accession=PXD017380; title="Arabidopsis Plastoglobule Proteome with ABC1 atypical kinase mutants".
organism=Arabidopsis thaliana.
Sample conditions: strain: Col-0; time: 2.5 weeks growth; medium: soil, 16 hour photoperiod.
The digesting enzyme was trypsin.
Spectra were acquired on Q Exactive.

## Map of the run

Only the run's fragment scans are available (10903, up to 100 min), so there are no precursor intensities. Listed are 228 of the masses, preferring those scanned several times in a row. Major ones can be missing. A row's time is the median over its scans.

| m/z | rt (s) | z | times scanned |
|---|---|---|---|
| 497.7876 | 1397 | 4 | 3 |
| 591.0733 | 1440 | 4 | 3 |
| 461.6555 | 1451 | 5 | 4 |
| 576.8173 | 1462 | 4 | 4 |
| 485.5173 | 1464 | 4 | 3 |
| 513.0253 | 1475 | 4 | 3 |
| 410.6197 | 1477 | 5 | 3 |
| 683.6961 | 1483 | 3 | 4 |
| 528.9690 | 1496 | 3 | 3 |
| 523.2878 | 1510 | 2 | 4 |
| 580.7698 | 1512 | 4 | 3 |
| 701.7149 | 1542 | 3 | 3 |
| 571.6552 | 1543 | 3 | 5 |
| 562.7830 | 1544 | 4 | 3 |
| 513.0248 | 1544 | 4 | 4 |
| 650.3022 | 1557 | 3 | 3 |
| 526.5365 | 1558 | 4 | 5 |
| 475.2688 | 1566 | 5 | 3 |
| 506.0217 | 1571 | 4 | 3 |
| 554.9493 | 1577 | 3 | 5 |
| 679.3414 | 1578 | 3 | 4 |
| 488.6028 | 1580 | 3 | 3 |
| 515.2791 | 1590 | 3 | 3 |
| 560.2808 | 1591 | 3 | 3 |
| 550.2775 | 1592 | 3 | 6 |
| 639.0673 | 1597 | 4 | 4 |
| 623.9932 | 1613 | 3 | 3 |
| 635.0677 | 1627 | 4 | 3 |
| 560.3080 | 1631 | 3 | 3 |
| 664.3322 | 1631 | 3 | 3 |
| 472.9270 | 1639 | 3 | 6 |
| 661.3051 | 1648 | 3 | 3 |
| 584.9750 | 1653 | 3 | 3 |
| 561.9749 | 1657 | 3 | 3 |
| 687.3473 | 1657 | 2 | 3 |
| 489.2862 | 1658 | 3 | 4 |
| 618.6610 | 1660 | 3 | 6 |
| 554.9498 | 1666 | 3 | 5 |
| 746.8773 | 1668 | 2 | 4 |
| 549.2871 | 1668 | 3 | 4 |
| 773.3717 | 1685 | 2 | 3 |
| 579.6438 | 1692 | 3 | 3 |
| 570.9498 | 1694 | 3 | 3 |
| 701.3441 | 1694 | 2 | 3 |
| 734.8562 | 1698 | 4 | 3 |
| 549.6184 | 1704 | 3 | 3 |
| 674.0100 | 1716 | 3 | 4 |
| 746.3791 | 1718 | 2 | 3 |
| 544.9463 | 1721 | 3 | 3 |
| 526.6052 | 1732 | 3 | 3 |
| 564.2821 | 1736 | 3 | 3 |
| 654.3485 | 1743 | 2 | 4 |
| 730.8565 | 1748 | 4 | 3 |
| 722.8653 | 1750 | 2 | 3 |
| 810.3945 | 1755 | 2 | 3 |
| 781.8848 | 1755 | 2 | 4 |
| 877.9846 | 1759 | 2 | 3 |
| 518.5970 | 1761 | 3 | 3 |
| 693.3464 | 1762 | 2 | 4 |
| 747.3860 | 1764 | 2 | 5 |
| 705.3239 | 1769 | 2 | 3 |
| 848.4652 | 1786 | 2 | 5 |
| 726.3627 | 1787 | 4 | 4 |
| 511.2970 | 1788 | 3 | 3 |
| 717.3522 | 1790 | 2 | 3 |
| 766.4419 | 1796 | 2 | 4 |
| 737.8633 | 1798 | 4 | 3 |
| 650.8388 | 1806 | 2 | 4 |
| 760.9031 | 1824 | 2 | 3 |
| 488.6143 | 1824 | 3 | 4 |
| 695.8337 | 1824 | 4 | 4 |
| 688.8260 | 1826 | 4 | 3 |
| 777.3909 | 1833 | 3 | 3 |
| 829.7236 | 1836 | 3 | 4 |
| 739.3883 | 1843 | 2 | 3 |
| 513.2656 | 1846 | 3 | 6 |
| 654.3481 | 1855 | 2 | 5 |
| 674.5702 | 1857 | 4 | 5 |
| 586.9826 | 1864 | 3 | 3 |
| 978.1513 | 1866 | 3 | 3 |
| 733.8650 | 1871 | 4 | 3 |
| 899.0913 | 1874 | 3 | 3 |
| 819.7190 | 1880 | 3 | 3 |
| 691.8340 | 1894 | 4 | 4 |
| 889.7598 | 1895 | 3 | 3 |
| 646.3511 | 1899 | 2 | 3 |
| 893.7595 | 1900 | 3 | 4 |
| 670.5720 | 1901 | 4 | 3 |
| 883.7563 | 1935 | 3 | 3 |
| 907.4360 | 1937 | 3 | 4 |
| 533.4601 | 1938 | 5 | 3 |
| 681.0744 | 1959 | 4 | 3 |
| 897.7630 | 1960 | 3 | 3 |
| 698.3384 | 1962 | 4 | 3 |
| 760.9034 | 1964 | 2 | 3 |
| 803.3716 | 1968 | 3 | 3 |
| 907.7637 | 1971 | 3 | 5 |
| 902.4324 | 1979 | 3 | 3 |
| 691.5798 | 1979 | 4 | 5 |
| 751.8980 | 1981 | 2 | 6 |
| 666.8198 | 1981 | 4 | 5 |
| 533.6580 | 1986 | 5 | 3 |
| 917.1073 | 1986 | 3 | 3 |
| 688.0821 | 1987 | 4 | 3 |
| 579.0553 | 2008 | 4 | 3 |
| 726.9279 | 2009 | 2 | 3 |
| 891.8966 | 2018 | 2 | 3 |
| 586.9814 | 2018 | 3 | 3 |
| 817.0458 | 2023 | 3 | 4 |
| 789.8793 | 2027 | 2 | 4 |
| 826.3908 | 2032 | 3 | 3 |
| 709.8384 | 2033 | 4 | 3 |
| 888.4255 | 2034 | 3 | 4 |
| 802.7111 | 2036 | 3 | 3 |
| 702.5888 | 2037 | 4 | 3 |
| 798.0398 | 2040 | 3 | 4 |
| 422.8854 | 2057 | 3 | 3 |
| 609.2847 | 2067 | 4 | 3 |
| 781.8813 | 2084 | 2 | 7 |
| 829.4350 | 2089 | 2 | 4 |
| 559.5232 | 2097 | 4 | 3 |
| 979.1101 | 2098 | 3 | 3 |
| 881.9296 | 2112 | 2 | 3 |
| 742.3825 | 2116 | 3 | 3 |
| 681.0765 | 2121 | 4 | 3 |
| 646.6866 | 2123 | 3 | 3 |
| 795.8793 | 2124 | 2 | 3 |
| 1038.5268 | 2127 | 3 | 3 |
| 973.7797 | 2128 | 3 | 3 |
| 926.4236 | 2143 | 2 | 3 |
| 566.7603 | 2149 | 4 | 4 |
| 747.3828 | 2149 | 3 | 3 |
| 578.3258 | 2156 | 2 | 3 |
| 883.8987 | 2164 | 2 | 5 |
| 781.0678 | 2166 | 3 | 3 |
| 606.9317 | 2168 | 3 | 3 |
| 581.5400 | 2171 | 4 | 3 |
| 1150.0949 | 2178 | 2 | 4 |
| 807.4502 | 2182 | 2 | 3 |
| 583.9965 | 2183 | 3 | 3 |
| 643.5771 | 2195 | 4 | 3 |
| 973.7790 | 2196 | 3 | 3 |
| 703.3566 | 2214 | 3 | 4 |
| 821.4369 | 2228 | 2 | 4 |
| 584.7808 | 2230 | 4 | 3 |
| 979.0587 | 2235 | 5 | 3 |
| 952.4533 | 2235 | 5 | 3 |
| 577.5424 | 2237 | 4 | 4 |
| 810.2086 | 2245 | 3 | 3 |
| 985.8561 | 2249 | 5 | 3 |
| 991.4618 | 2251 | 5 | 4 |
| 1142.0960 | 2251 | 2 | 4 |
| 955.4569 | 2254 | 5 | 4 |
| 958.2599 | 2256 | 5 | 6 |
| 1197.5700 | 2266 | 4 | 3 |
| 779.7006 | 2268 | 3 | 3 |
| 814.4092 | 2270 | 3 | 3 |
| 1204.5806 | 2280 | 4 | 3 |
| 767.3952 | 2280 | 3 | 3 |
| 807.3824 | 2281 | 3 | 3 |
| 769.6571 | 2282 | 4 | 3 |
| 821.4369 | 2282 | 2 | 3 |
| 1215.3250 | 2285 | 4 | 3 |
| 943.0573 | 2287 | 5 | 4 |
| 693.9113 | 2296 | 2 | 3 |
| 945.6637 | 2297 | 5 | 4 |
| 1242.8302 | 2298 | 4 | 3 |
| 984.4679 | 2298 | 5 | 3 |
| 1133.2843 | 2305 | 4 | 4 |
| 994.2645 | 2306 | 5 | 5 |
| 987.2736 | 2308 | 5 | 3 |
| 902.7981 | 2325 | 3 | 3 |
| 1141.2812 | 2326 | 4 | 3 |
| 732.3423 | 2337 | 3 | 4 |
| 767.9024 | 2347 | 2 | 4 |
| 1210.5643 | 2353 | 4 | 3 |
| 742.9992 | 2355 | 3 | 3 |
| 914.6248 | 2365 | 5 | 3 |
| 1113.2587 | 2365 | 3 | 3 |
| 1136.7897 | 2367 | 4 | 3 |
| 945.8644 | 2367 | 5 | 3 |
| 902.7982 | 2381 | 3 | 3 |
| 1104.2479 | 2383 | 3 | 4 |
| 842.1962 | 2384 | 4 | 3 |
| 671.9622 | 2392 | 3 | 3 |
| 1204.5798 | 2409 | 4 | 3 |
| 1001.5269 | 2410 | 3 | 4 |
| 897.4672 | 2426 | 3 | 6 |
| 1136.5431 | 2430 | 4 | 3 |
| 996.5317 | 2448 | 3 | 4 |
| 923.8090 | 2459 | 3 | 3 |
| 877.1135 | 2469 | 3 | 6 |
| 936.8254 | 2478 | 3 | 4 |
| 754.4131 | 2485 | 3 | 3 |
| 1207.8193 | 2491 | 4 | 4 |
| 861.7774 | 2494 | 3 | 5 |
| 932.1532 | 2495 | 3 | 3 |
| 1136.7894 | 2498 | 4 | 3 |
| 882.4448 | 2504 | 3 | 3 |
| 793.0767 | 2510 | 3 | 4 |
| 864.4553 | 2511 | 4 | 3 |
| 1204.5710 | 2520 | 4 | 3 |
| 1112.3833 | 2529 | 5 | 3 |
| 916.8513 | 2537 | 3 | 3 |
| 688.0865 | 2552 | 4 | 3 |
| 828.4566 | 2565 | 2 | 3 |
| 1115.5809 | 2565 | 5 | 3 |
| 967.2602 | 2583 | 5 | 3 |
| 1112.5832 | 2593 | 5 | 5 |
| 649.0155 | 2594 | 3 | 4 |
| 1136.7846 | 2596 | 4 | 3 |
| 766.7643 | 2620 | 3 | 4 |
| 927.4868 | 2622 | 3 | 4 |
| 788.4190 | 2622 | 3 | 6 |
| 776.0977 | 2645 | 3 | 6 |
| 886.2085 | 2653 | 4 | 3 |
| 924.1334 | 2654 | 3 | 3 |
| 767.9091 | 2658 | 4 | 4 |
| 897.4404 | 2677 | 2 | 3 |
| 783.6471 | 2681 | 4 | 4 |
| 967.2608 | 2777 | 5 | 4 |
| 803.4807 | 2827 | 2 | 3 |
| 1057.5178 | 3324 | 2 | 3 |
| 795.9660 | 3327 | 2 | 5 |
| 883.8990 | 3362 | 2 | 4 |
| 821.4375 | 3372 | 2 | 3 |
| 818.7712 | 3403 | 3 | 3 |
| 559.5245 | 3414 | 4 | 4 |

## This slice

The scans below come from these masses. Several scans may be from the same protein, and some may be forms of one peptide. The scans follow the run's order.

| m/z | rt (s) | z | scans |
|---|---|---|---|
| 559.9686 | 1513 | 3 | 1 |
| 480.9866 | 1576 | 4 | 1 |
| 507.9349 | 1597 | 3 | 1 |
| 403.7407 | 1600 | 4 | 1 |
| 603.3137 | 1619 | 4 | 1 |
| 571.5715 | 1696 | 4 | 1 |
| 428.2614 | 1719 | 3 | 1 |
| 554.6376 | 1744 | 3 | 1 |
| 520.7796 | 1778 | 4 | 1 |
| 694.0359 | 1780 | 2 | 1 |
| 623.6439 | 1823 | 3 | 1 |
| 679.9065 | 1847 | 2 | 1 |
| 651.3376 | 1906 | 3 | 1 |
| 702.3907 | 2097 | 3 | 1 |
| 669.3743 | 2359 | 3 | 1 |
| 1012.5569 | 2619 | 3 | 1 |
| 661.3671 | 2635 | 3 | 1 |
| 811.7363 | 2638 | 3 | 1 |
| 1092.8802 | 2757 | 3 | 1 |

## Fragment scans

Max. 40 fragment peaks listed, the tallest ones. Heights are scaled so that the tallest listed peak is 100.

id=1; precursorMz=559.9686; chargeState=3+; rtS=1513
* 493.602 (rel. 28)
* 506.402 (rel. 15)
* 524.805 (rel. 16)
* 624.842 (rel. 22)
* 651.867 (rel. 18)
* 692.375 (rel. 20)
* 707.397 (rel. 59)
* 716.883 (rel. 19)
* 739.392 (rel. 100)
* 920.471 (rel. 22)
Putative peptide: TVTQAEKLDEM(ox)LKR 90%
From: Adenylate kinase 4 (ADK1, O82514)
Peak labels: 524.805 [y8 2+]; 624.842 [y10 2+]; 692.375 [y5]; 707.397 [y12-CH4SO 2+]; 739.392 [y12 2+]; 920.471 [y7]

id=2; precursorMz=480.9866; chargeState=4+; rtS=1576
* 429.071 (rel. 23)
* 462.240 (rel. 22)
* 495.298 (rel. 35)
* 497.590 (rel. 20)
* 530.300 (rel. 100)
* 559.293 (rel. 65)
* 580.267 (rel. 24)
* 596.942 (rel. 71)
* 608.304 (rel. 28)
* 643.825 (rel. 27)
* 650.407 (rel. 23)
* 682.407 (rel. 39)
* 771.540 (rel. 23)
Putative peptide: VGEVSYKFDEHAPPM(ox)AK 60%
From: REF/SRPP-like protein At1g67360 (At1g67360, Q9FYF7), if the peptide is right
Peak labels: 462.240 [y4]; 559.293 [y5]; 643.825 [y11 2+]

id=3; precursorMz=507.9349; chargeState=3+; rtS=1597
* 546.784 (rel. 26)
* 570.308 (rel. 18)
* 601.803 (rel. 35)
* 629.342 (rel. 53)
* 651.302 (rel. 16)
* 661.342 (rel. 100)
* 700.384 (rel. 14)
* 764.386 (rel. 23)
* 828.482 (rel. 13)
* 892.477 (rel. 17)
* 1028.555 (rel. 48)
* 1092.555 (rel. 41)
Against scan 1, the neutral mass is about 156.10 Da lighter. Moved by the same mass, divided by the ion's charge: scan 1's y7 to 764.386 (y6 here), y10 2+ to 546.784 (y9 2+ here), y12 2+ to 661.342 (y11 2+ here).
Putative peptide: TVTQAEKLDEM(ox)LK 90%
From: Adenylate kinase 4 (ADK1, O82514)
Peak labels: 546.784 [y9 2+]; 601.803 [y10-H2O 2+]; 629.342 [y11-CH4SO 2+]; 651.302 [y5]; 661.342 [y11 2+]; 700.384 [y6-CH4SO]; 764.386 [y6]; 828.482 [y7-CH4SO]; 892.477 [y7]; 1092.555 [y9]

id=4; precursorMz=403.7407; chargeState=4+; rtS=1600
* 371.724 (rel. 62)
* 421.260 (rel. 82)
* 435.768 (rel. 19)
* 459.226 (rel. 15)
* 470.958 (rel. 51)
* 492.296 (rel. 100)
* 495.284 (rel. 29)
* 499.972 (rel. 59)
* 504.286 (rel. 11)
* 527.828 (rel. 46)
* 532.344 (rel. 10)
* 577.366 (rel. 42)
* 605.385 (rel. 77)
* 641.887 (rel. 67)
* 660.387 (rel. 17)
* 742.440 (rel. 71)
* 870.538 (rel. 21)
Putative peptide: NSKEVALKHLAFVR 99%
From: REF/SRPP-like protein At1g67360 (At1g67360, Q9FYF7)
Peak labels: 371.724 [y6 2+]; 421.260 [y3]; 435.768 [y7 2+]; 459.226 [b4]; 470.958 [y12 3+]; 492.296 [y4]; 495.284 [b9-H2O 2+]; 499.972 [y13 3+]; 504.286 [b9 2+]; 527.828 [y9 2+]; 577.366 [y10 2+]; 605.385 [y5]; 641.887 [y11 2+]; 742.440 [y6]; 870.538 [y7]

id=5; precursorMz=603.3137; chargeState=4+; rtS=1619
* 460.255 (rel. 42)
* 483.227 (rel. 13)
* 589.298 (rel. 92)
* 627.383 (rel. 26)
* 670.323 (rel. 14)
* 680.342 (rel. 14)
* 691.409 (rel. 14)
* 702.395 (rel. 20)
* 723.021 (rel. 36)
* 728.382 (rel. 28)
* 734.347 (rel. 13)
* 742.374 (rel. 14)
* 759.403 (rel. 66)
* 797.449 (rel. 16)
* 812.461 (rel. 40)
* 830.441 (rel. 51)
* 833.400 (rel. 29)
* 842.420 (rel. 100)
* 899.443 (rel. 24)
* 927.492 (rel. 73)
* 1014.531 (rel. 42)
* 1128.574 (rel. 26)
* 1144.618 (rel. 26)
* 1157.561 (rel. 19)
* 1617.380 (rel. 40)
Putative peptide: ILEEKNPNTDKNSPAGLEDVAR 90%
From: Manganese-dependent ADP-ribose/CDP-alcohol diphosphatase (At4g24730, Q9SB68)
Peak labels: 460.255 [y4]; 589.298 [y5]; 670.323 [int PNTDKN]; 742.374 [b13 2+]; 759.403 [y7]; 830.441 [y8]; 842.420 [y16 2+]; 899.443 [y17 2+]; 927.492 [y9]; 1014.531 [y10]; 1128.574 [y11]

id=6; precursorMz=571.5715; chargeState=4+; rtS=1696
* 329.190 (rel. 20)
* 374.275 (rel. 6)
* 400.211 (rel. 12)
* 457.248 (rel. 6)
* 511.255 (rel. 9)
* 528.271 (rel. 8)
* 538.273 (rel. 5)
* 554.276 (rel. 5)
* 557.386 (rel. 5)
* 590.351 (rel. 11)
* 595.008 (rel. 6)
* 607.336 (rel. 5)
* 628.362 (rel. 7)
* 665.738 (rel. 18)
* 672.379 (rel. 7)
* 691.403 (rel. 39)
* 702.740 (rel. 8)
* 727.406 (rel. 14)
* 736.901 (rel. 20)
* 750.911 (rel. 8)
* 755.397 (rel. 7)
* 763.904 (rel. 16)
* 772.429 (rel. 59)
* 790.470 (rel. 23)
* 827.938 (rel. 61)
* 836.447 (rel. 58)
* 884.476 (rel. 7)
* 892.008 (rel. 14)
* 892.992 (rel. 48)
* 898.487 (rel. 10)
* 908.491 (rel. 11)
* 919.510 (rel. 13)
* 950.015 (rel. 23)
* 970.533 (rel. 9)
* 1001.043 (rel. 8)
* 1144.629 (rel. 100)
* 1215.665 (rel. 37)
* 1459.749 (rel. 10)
Putative peptide: AVLTNIQAEKAPQEVTSEVKK 99%
From: Adenylate kinase 4 (ADK1, O82514)
Peak labels: 374.275 [y3]; 590.351 [y5]; 672.379 [y12 2+]; 691.403 [y6]; 736.901 [y13 2+]; 763.904 [y14-NH3 2+]; 772.429 [y14 2+]; 790.470 [y7]; 827.938 [y15-NH3 2+]; 836.447 [y15 2+]; 884.476 [y16-NH3 2+]; 892.992 [y16 2+]; 919.510 [y8]; 950.015 [y17 2+]; 1144.629 [y10]; 1215.665 [y11]

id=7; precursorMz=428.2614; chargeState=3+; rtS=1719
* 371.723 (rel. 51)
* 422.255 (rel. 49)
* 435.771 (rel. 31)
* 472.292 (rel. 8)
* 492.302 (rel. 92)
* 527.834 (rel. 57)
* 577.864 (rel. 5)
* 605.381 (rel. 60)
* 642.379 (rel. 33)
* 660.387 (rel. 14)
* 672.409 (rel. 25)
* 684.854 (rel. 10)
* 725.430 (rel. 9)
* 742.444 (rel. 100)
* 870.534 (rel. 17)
Compared with scan 4, the neutral mass is about 329.17 Da lighter. Shared peaks include that scan's y4, y5, y6, y6 2+, y7, y7 2+ and y9 2+.
Putative peptide: EVALKHLAFVR 99%
From: REF/SRPP-like protein At1g67360 (At1g67360, Q9FYF7)
Peak labels: 371.723 [y6 2+]; 422.255 [p-H2O 3+]; 435.771 [y7 2+]; 492.302 [y4]; 527.834 [y9 2+]; 605.381 [y5]; 660.387 [b6-H2O]; 742.444 [y6]; 870.534 [y7]

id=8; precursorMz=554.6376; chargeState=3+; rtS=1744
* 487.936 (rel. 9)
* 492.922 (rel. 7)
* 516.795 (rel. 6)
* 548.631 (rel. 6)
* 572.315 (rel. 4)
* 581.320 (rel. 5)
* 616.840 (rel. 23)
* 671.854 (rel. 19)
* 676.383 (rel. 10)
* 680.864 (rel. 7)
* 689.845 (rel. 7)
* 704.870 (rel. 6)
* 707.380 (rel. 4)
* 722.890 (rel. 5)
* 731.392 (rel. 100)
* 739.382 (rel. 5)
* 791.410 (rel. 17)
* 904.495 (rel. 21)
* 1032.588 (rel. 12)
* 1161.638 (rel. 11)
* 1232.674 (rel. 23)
Compared with scan 1, the neutral mass is about 15.99 Da lighter. Shifted by that mass, divided by the ion's charge: that scan's y5 to 676.383, y7 to 904.495, y8 2+ to 516.795, y10 2+ to 616.840, y12 2+ to 731.392.
Putative peptide: TVTQAEKLDEMLKR 99%
From: Adenylate kinase 4 (ADK1, O82514)
Peak labels: 516.795 [y8 2+]; 548.631 [p-H2O 3+]; 572.315 [y9-H2O 2+]; 581.320 [y9 2+]; 616.840 [y10 2+]; 676.383 [y5]; 680.864 [y11 2+]; 731.392 [y12 2+]; 791.410 [y6]; 904.495 [y7]; 1032.588 [y8]; 1161.638 [y9]; 1232.674 [y10]

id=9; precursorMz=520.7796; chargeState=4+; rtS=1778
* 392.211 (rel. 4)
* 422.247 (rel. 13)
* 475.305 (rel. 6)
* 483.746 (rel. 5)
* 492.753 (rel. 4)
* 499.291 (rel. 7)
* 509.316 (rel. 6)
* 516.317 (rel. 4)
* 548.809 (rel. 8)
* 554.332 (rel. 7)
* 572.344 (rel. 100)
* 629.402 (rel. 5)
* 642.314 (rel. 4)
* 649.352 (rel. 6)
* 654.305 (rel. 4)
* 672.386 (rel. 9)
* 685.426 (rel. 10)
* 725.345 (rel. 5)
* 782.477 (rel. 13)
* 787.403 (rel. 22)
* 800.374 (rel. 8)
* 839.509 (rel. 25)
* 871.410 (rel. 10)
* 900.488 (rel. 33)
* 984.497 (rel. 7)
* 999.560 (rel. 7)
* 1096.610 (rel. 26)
Putative peptide: LAAFHSQTQPVIDYYAKK 90%
From: Adenylate kinase 4 (ADK1, O82514)
Peak labels: 483.746 [b9-H2O 2+]; 492.753 [b9 2+]; 509.316 [y4]; 548.809 [y9 2+]; 787.403 [y6]; 900.488 [y7]; 984.497 [b9]; 999.560 [y8]; 1096.610 [y9]

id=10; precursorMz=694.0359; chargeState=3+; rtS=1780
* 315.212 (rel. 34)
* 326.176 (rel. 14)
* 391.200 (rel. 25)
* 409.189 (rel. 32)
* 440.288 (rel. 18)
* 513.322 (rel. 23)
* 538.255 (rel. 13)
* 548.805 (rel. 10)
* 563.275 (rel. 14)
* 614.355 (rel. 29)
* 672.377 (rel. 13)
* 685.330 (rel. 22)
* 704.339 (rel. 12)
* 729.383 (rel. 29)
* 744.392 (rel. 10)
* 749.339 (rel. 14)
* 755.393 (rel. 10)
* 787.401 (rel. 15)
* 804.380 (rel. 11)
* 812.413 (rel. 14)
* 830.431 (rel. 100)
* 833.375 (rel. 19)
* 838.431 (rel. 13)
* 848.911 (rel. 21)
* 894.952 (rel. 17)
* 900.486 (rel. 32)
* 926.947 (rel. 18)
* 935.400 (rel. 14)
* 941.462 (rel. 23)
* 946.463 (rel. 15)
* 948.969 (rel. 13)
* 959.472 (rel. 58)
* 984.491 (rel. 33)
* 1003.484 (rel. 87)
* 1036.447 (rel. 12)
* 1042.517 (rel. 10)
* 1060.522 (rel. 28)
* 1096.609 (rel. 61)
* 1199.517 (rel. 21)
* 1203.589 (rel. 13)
Same neutral mass as scan 9, in a different charge state and at about the same time. The peaks in common include scan 9's b9, y6, y7, y9 and y9 2+.
Putative peptide: LAAFHSQTQPVIDYYAKK 90%
From: Adenylate kinase 4 (ADK1, O82514)
Peak labels: 548.805 [y9 2+]; 672.377 [y5]; 755.393 [b7]; 787.401 [y6]; 830.431 [y14-H2O 2+]; 838.431 [b8-H2O]; 900.486 [y7]; 984.491 [b9]; 1096.609 [y9]

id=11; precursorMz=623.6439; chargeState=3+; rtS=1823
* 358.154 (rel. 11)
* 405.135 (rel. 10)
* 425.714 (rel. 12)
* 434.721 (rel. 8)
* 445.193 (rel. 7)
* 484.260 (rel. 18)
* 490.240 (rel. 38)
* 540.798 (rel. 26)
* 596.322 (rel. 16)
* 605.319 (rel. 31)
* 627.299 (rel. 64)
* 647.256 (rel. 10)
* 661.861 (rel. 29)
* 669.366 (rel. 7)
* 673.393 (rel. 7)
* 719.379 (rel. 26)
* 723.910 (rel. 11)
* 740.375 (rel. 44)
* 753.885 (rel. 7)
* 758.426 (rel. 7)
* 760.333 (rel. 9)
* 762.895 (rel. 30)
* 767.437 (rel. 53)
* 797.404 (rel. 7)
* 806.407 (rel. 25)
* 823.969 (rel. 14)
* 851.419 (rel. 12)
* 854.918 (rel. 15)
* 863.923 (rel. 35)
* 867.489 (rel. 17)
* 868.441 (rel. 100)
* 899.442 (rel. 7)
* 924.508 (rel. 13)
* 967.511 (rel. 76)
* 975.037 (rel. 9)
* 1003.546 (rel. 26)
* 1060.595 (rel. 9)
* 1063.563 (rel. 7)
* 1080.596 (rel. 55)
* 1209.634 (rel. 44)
Putative peptide: AADSSDLELVQLHGNGSR 99%
From: N-(5'-phosphoribosyl)anthranilate isomerase 1, chloroplastic (PAI1, Q42440) (or a close relative)
Peak labels: 425.714 [y8-H2O 2+]; 434.721 [y8 2+]; 445.193 [int SDLE]; 484.260 [y9 2+]; 490.240 [y5]; 540.798 [y10 2+]; 596.322 [y11-H2O 2+]; 605.319 [y11 2+]; 627.299 [y6]; 661.861 [y12 2+]; 719.379 [y13 2+]; 740.375 [y7]; 753.885 [y14-H2O 2+]; 762.895 [y14 2+]; 797.404 [y15-H2O 2+]; 806.407 [y15 2+]; 851.419 [y8-NH3]; 854.918 [y16-H2O 2+]; 863.923 [y16 2+]; 868.441 [y8]; 899.442 [y17 2+]; 967.511 [y9]; 1063.563 [y10-NH3]; 1080.596 [y10]; 1209.634 [y11]

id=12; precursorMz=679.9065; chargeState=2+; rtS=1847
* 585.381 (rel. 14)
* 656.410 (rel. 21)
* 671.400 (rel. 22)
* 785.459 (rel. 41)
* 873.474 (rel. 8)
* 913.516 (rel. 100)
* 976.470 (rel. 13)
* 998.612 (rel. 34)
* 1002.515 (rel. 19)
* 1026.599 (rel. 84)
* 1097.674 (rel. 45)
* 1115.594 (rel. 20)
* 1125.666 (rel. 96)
Putative peptide: RTLTLAEQLVSK 99%
From: D-amino-acid transaminase, chloroplastic (DAAT, Q8L493)
Peak labels: 585.381 [b5]; 656.410 [b6]; 671.400 [p-NH3 2+]; 785.459 [b7]; 913.516 [b8]; 1026.599 [b9]; 1097.674 [a10]; 1125.666 [b10]

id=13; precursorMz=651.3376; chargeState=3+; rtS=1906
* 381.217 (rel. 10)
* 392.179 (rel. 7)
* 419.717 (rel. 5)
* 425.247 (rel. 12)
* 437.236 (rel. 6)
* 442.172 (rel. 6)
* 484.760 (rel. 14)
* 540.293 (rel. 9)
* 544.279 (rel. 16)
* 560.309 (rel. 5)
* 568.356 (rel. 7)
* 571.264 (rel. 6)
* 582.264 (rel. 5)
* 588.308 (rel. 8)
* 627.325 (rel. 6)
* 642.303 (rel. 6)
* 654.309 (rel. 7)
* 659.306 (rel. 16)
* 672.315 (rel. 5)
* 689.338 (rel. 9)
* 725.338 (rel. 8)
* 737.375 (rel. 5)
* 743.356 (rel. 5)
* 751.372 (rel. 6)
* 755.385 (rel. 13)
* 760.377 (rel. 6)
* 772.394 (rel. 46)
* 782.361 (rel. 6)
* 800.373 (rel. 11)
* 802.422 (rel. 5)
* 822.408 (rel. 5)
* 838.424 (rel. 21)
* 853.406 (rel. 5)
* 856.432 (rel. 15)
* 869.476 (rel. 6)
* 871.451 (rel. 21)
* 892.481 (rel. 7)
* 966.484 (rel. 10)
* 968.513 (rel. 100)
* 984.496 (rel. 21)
Against scan 10, the neutral mass is about 128.09 Da lighter. Shared peaks include scan 10's b7 and b9. Moved by the same mass, divided by the ion's charge: that scan's y5 to 544.279 (y4 here), y6 to 659.306 (y5 here), y7 to 772.394 (y6 here), y9 to 968.513 (y8 here), y9 2+ to 484.760 (y8 2+ here).
Putative peptide: LAAFHSQTQPVIDYYAK 99%
From: Adenylate kinase 4 (ADK1, O82514)
Peak labels: 381.217 [y3]; 419.717 [b8-H2O 2+]; 484.760 [y8 2+]; 540.293 [b5]; 544.279 [y4]; 588.308 [int PVIDY]; 627.325 [b6]; 659.306 [y5]; 737.375 [b7-H2O]; 751.372 [int PVIDYY]; 755.385 [b7]; 772.394 [y6]; 838.424 [b8-H2O]; 856.432 [b8]; 871.451 [y7]; 966.484 [b9-H2O]; 968.513 [y8]; 984.496 [b9]

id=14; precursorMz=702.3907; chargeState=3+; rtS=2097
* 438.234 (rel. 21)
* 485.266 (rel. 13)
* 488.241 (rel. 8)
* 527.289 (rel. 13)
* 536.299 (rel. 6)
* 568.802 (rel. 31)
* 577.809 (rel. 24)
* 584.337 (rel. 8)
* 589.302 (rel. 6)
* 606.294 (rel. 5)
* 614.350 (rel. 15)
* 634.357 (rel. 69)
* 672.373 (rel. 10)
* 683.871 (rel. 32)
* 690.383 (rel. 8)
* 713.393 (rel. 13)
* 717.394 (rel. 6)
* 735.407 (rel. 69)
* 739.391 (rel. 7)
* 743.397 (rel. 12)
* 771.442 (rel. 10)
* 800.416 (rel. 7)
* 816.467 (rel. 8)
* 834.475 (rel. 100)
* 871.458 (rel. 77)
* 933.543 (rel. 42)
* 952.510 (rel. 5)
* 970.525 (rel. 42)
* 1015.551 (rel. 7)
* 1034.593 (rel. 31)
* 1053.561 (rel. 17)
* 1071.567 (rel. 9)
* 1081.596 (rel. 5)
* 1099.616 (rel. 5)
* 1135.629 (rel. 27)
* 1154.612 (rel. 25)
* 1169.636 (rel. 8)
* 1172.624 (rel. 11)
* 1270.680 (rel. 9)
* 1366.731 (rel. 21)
Putative peptide: SAVEKVEGAVTTVVTPVYQK 99%
From: REF/SRPP-like protein At1g67360 (At1g67360, Q9FYF7)
Peak labels: 438.234 [y3]; 527.289 [b11-H2O 2+]; 577.809 [b12-H2O 2+]; 614.350 [b6]; 634.357 [y5]; 717.394 [y6-H2O]; 735.407 [y6]; 743.397 [b7]; 800.416 [b8]; 816.467 [y7-H2O]; 834.475 [y7]; 871.458 [b9]; 933.543 [y8]; 952.510 [b10-H2O]; 970.525 [b10]; 1034.593 [y9]; 1053.561 [b11-H2O]; 1071.567 [b11]; 1135.629 [y10]; 1154.612 [b12-H2O]; 1172.624 [b12]

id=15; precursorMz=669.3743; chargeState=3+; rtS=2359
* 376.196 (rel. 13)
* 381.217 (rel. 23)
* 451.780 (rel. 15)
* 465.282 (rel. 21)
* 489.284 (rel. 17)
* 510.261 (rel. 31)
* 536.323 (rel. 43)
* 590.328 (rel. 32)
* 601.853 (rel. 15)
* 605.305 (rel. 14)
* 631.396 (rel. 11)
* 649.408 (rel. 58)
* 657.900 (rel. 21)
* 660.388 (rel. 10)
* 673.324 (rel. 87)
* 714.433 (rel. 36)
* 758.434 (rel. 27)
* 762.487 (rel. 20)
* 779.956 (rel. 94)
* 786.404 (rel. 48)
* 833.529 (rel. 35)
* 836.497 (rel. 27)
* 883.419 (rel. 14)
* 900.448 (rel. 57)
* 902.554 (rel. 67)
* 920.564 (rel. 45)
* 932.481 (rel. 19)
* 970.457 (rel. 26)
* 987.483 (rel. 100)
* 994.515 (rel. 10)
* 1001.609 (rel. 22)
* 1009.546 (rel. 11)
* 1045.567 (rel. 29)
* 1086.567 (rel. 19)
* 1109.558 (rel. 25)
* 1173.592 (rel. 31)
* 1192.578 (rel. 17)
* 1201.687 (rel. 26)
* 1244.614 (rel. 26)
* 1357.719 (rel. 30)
Putative peptide: IATIHILASVSNLYEYAK 99%
From: REF/SRPP-like protein At1g67360 (At1g67360, Q9FYF7)
Peak labels: 381.217 [y3]; 451.780 [b9-H2O 2+]; 465.282 [int TIHI]; 510.261 [y4]; 536.323 [b5]; 601.853 [b12-H2O 2+]; 631.396 [b6-H2O]; 649.408 [b6]; 673.324 [y5]; 762.487 [b7]; 786.404 [y6]; 833.529 [b8]; 883.419 [y7-NH3]; 900.448 [y7]; 902.554 [b9-H2O]; 920.564 [b9]; 970.457 [y8-NH3]; 987.483 [y8]; 1001.609 [b10-H2O]; 1086.567 [y9]; 1173.592 [y10]; 1244.614 [y11]; 1357.719 [y12]

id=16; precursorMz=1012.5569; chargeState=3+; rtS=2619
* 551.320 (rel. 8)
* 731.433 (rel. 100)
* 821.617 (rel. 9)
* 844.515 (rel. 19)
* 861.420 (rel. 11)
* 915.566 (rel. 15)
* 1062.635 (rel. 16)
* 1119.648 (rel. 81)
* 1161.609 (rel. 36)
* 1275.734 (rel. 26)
Putative peptide: GNLIGINTAIFTQTGTSAGVGFAIPSSTVLK 60%
From: Protease Do-like 8, chloroplastic (DEGP8, Q9LU10), if the peptide is right
Peak labels: 551.320 [b6-NH3]; 731.433 [y7]; 844.515 [y8]; 915.566 [y9]; 1062.635 [y10]; 1119.648 [y11]; 1275.734 [y13]

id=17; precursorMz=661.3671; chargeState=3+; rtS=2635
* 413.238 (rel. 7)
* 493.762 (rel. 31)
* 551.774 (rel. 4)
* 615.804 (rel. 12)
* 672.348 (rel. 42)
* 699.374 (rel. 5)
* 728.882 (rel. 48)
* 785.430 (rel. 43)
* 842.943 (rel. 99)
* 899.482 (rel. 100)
Putative peptide: ALLDLLLEDMRSGPPSVR 90%
From: D-amino-acid transaminase, chloroplastic (DAAT, Q8L493)
Peak labels: 413.238 [b4]; 493.762 [y9 2+]; 615.804 [y11 2+]; 672.348 [y12 2+]; 699.374 [y7]; 728.882 [y13 2+]; 785.430 [y14 2+]; 842.943 [y15 2+]; 899.482 [y16 2+]

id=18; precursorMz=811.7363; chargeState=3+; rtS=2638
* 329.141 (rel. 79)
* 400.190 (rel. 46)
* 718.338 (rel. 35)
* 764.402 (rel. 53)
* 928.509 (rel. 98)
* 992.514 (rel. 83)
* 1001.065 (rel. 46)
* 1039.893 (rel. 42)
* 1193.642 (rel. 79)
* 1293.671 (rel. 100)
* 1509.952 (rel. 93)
Putative peptide: (ac)-ATGGAAADLEDVQTVDLM(ox)SELLR 60%
From: Adenylate kinase 4 (ADK1, O82514), if the peptide is right
Peak labels: 329.141 [b4]; 400.190 [b5]; 764.402 [y6]; 928.509 [y8-CH4SO]; 992.514 [y8]

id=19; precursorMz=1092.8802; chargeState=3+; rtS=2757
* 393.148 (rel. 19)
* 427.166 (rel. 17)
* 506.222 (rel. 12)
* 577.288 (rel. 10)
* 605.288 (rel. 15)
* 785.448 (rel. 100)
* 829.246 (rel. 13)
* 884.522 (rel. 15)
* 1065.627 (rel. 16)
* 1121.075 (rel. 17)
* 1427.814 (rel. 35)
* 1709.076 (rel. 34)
Putative peptide: YNDLVTDM(ox)TNM(ox)GYSLVGYLPLVPVDDIVK 60%
From: REF/SRPP-like protein At1g67360 (At1g67360, Q9FYF7), if the peptide is right
Peak labels: 393.148 [b3]; 506.222 [b4]; 605.288 [b5]; 785.448 [y7]; 884.522 [y8]; 1427.814 [y13]

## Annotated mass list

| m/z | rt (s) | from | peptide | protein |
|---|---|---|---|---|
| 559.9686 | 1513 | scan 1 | TVTQAEKLDEM(ox)LKR | ADK1 |
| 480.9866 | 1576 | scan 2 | VGEVSYKFDEHAPPM(ox)AK (uncertain) | At1g67360, if the peptide is right |
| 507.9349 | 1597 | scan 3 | TVTQAEKLDEM(ox)LK | ADK1 |
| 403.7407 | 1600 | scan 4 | NSKEVALKHLAFVR | At1g67360 |
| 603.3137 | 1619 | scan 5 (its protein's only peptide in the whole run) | ILEEKNPNTDKNSPAGLEDVAR | At4g24730 (rests on one peptide) |
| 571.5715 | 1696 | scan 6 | AVLTNIQAEKAPQEVTSEVKK | ADK1 |
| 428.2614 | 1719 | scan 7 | EVALKHLAFVR | At1g67360 |
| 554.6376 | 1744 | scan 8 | TVTQAEKLDEMLKR | ADK1 |
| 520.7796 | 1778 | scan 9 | LAAFHSQTQPVIDYYAKK | ADK1 |
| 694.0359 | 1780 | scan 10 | LAAFHSQTQPVIDYYAKK | ADK1 |
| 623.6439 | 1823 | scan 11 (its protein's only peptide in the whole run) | AADSSDLELVQLHGNGSR | PAI1 (or a close relative) (rests on one peptide) |
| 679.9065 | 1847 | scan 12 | RTLTLAEQLVSK | DAAT |
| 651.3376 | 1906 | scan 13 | LAAFHSQTQPVIDYYAK | ADK1 |
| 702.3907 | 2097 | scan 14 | SAVEKVEGAVTTVVTPVYQK | At1g67360 |
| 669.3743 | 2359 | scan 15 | IATIHILASVSNLYEYAK | At1g67360 |
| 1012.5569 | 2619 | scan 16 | GNLIGINTAIFTQTGTSAGVGFAIPSSTVLK (uncertain) | DEGP8, if the peptide is right |
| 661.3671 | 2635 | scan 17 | ALLDLLLEDMRSGPPSVR | DAAT |
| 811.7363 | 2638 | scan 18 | (ac)-ATGGAAADLEDVQTVDLM(ox)SELLR (uncertain) | ADK1, if the peptide is right |
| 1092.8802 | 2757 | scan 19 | YNDLVTDM(ox)TNM(ox)GYSLVGYLPLVPVDDIVK (uncertain) | At1g67360, if the peptide is right |

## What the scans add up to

- Scans 1, 3, 6, 8, 9, 10 and 13: 5 peptides of Adenylate kinase 4 (ADK1, O82514). These scans cover residues 122-135 and 205-243 of its 246 residues. Scan 18 may belong here too.
- Scans 4, 7, 14 and 15: 4 peptides of REF/SRPP-like protein At1g67360 (At1g67360, Q9FYF7). These scans cover residues 7-38 and 46-65 of its 240 residues. Scans 2 and 19 may belong here too.
- Scans 12 and 17: 2 peptides of D-amino-acid transaminase, chloroplastic (DAAT, Q8L493). These scans cover residues 287-298 and 351-368 of its 373 residues.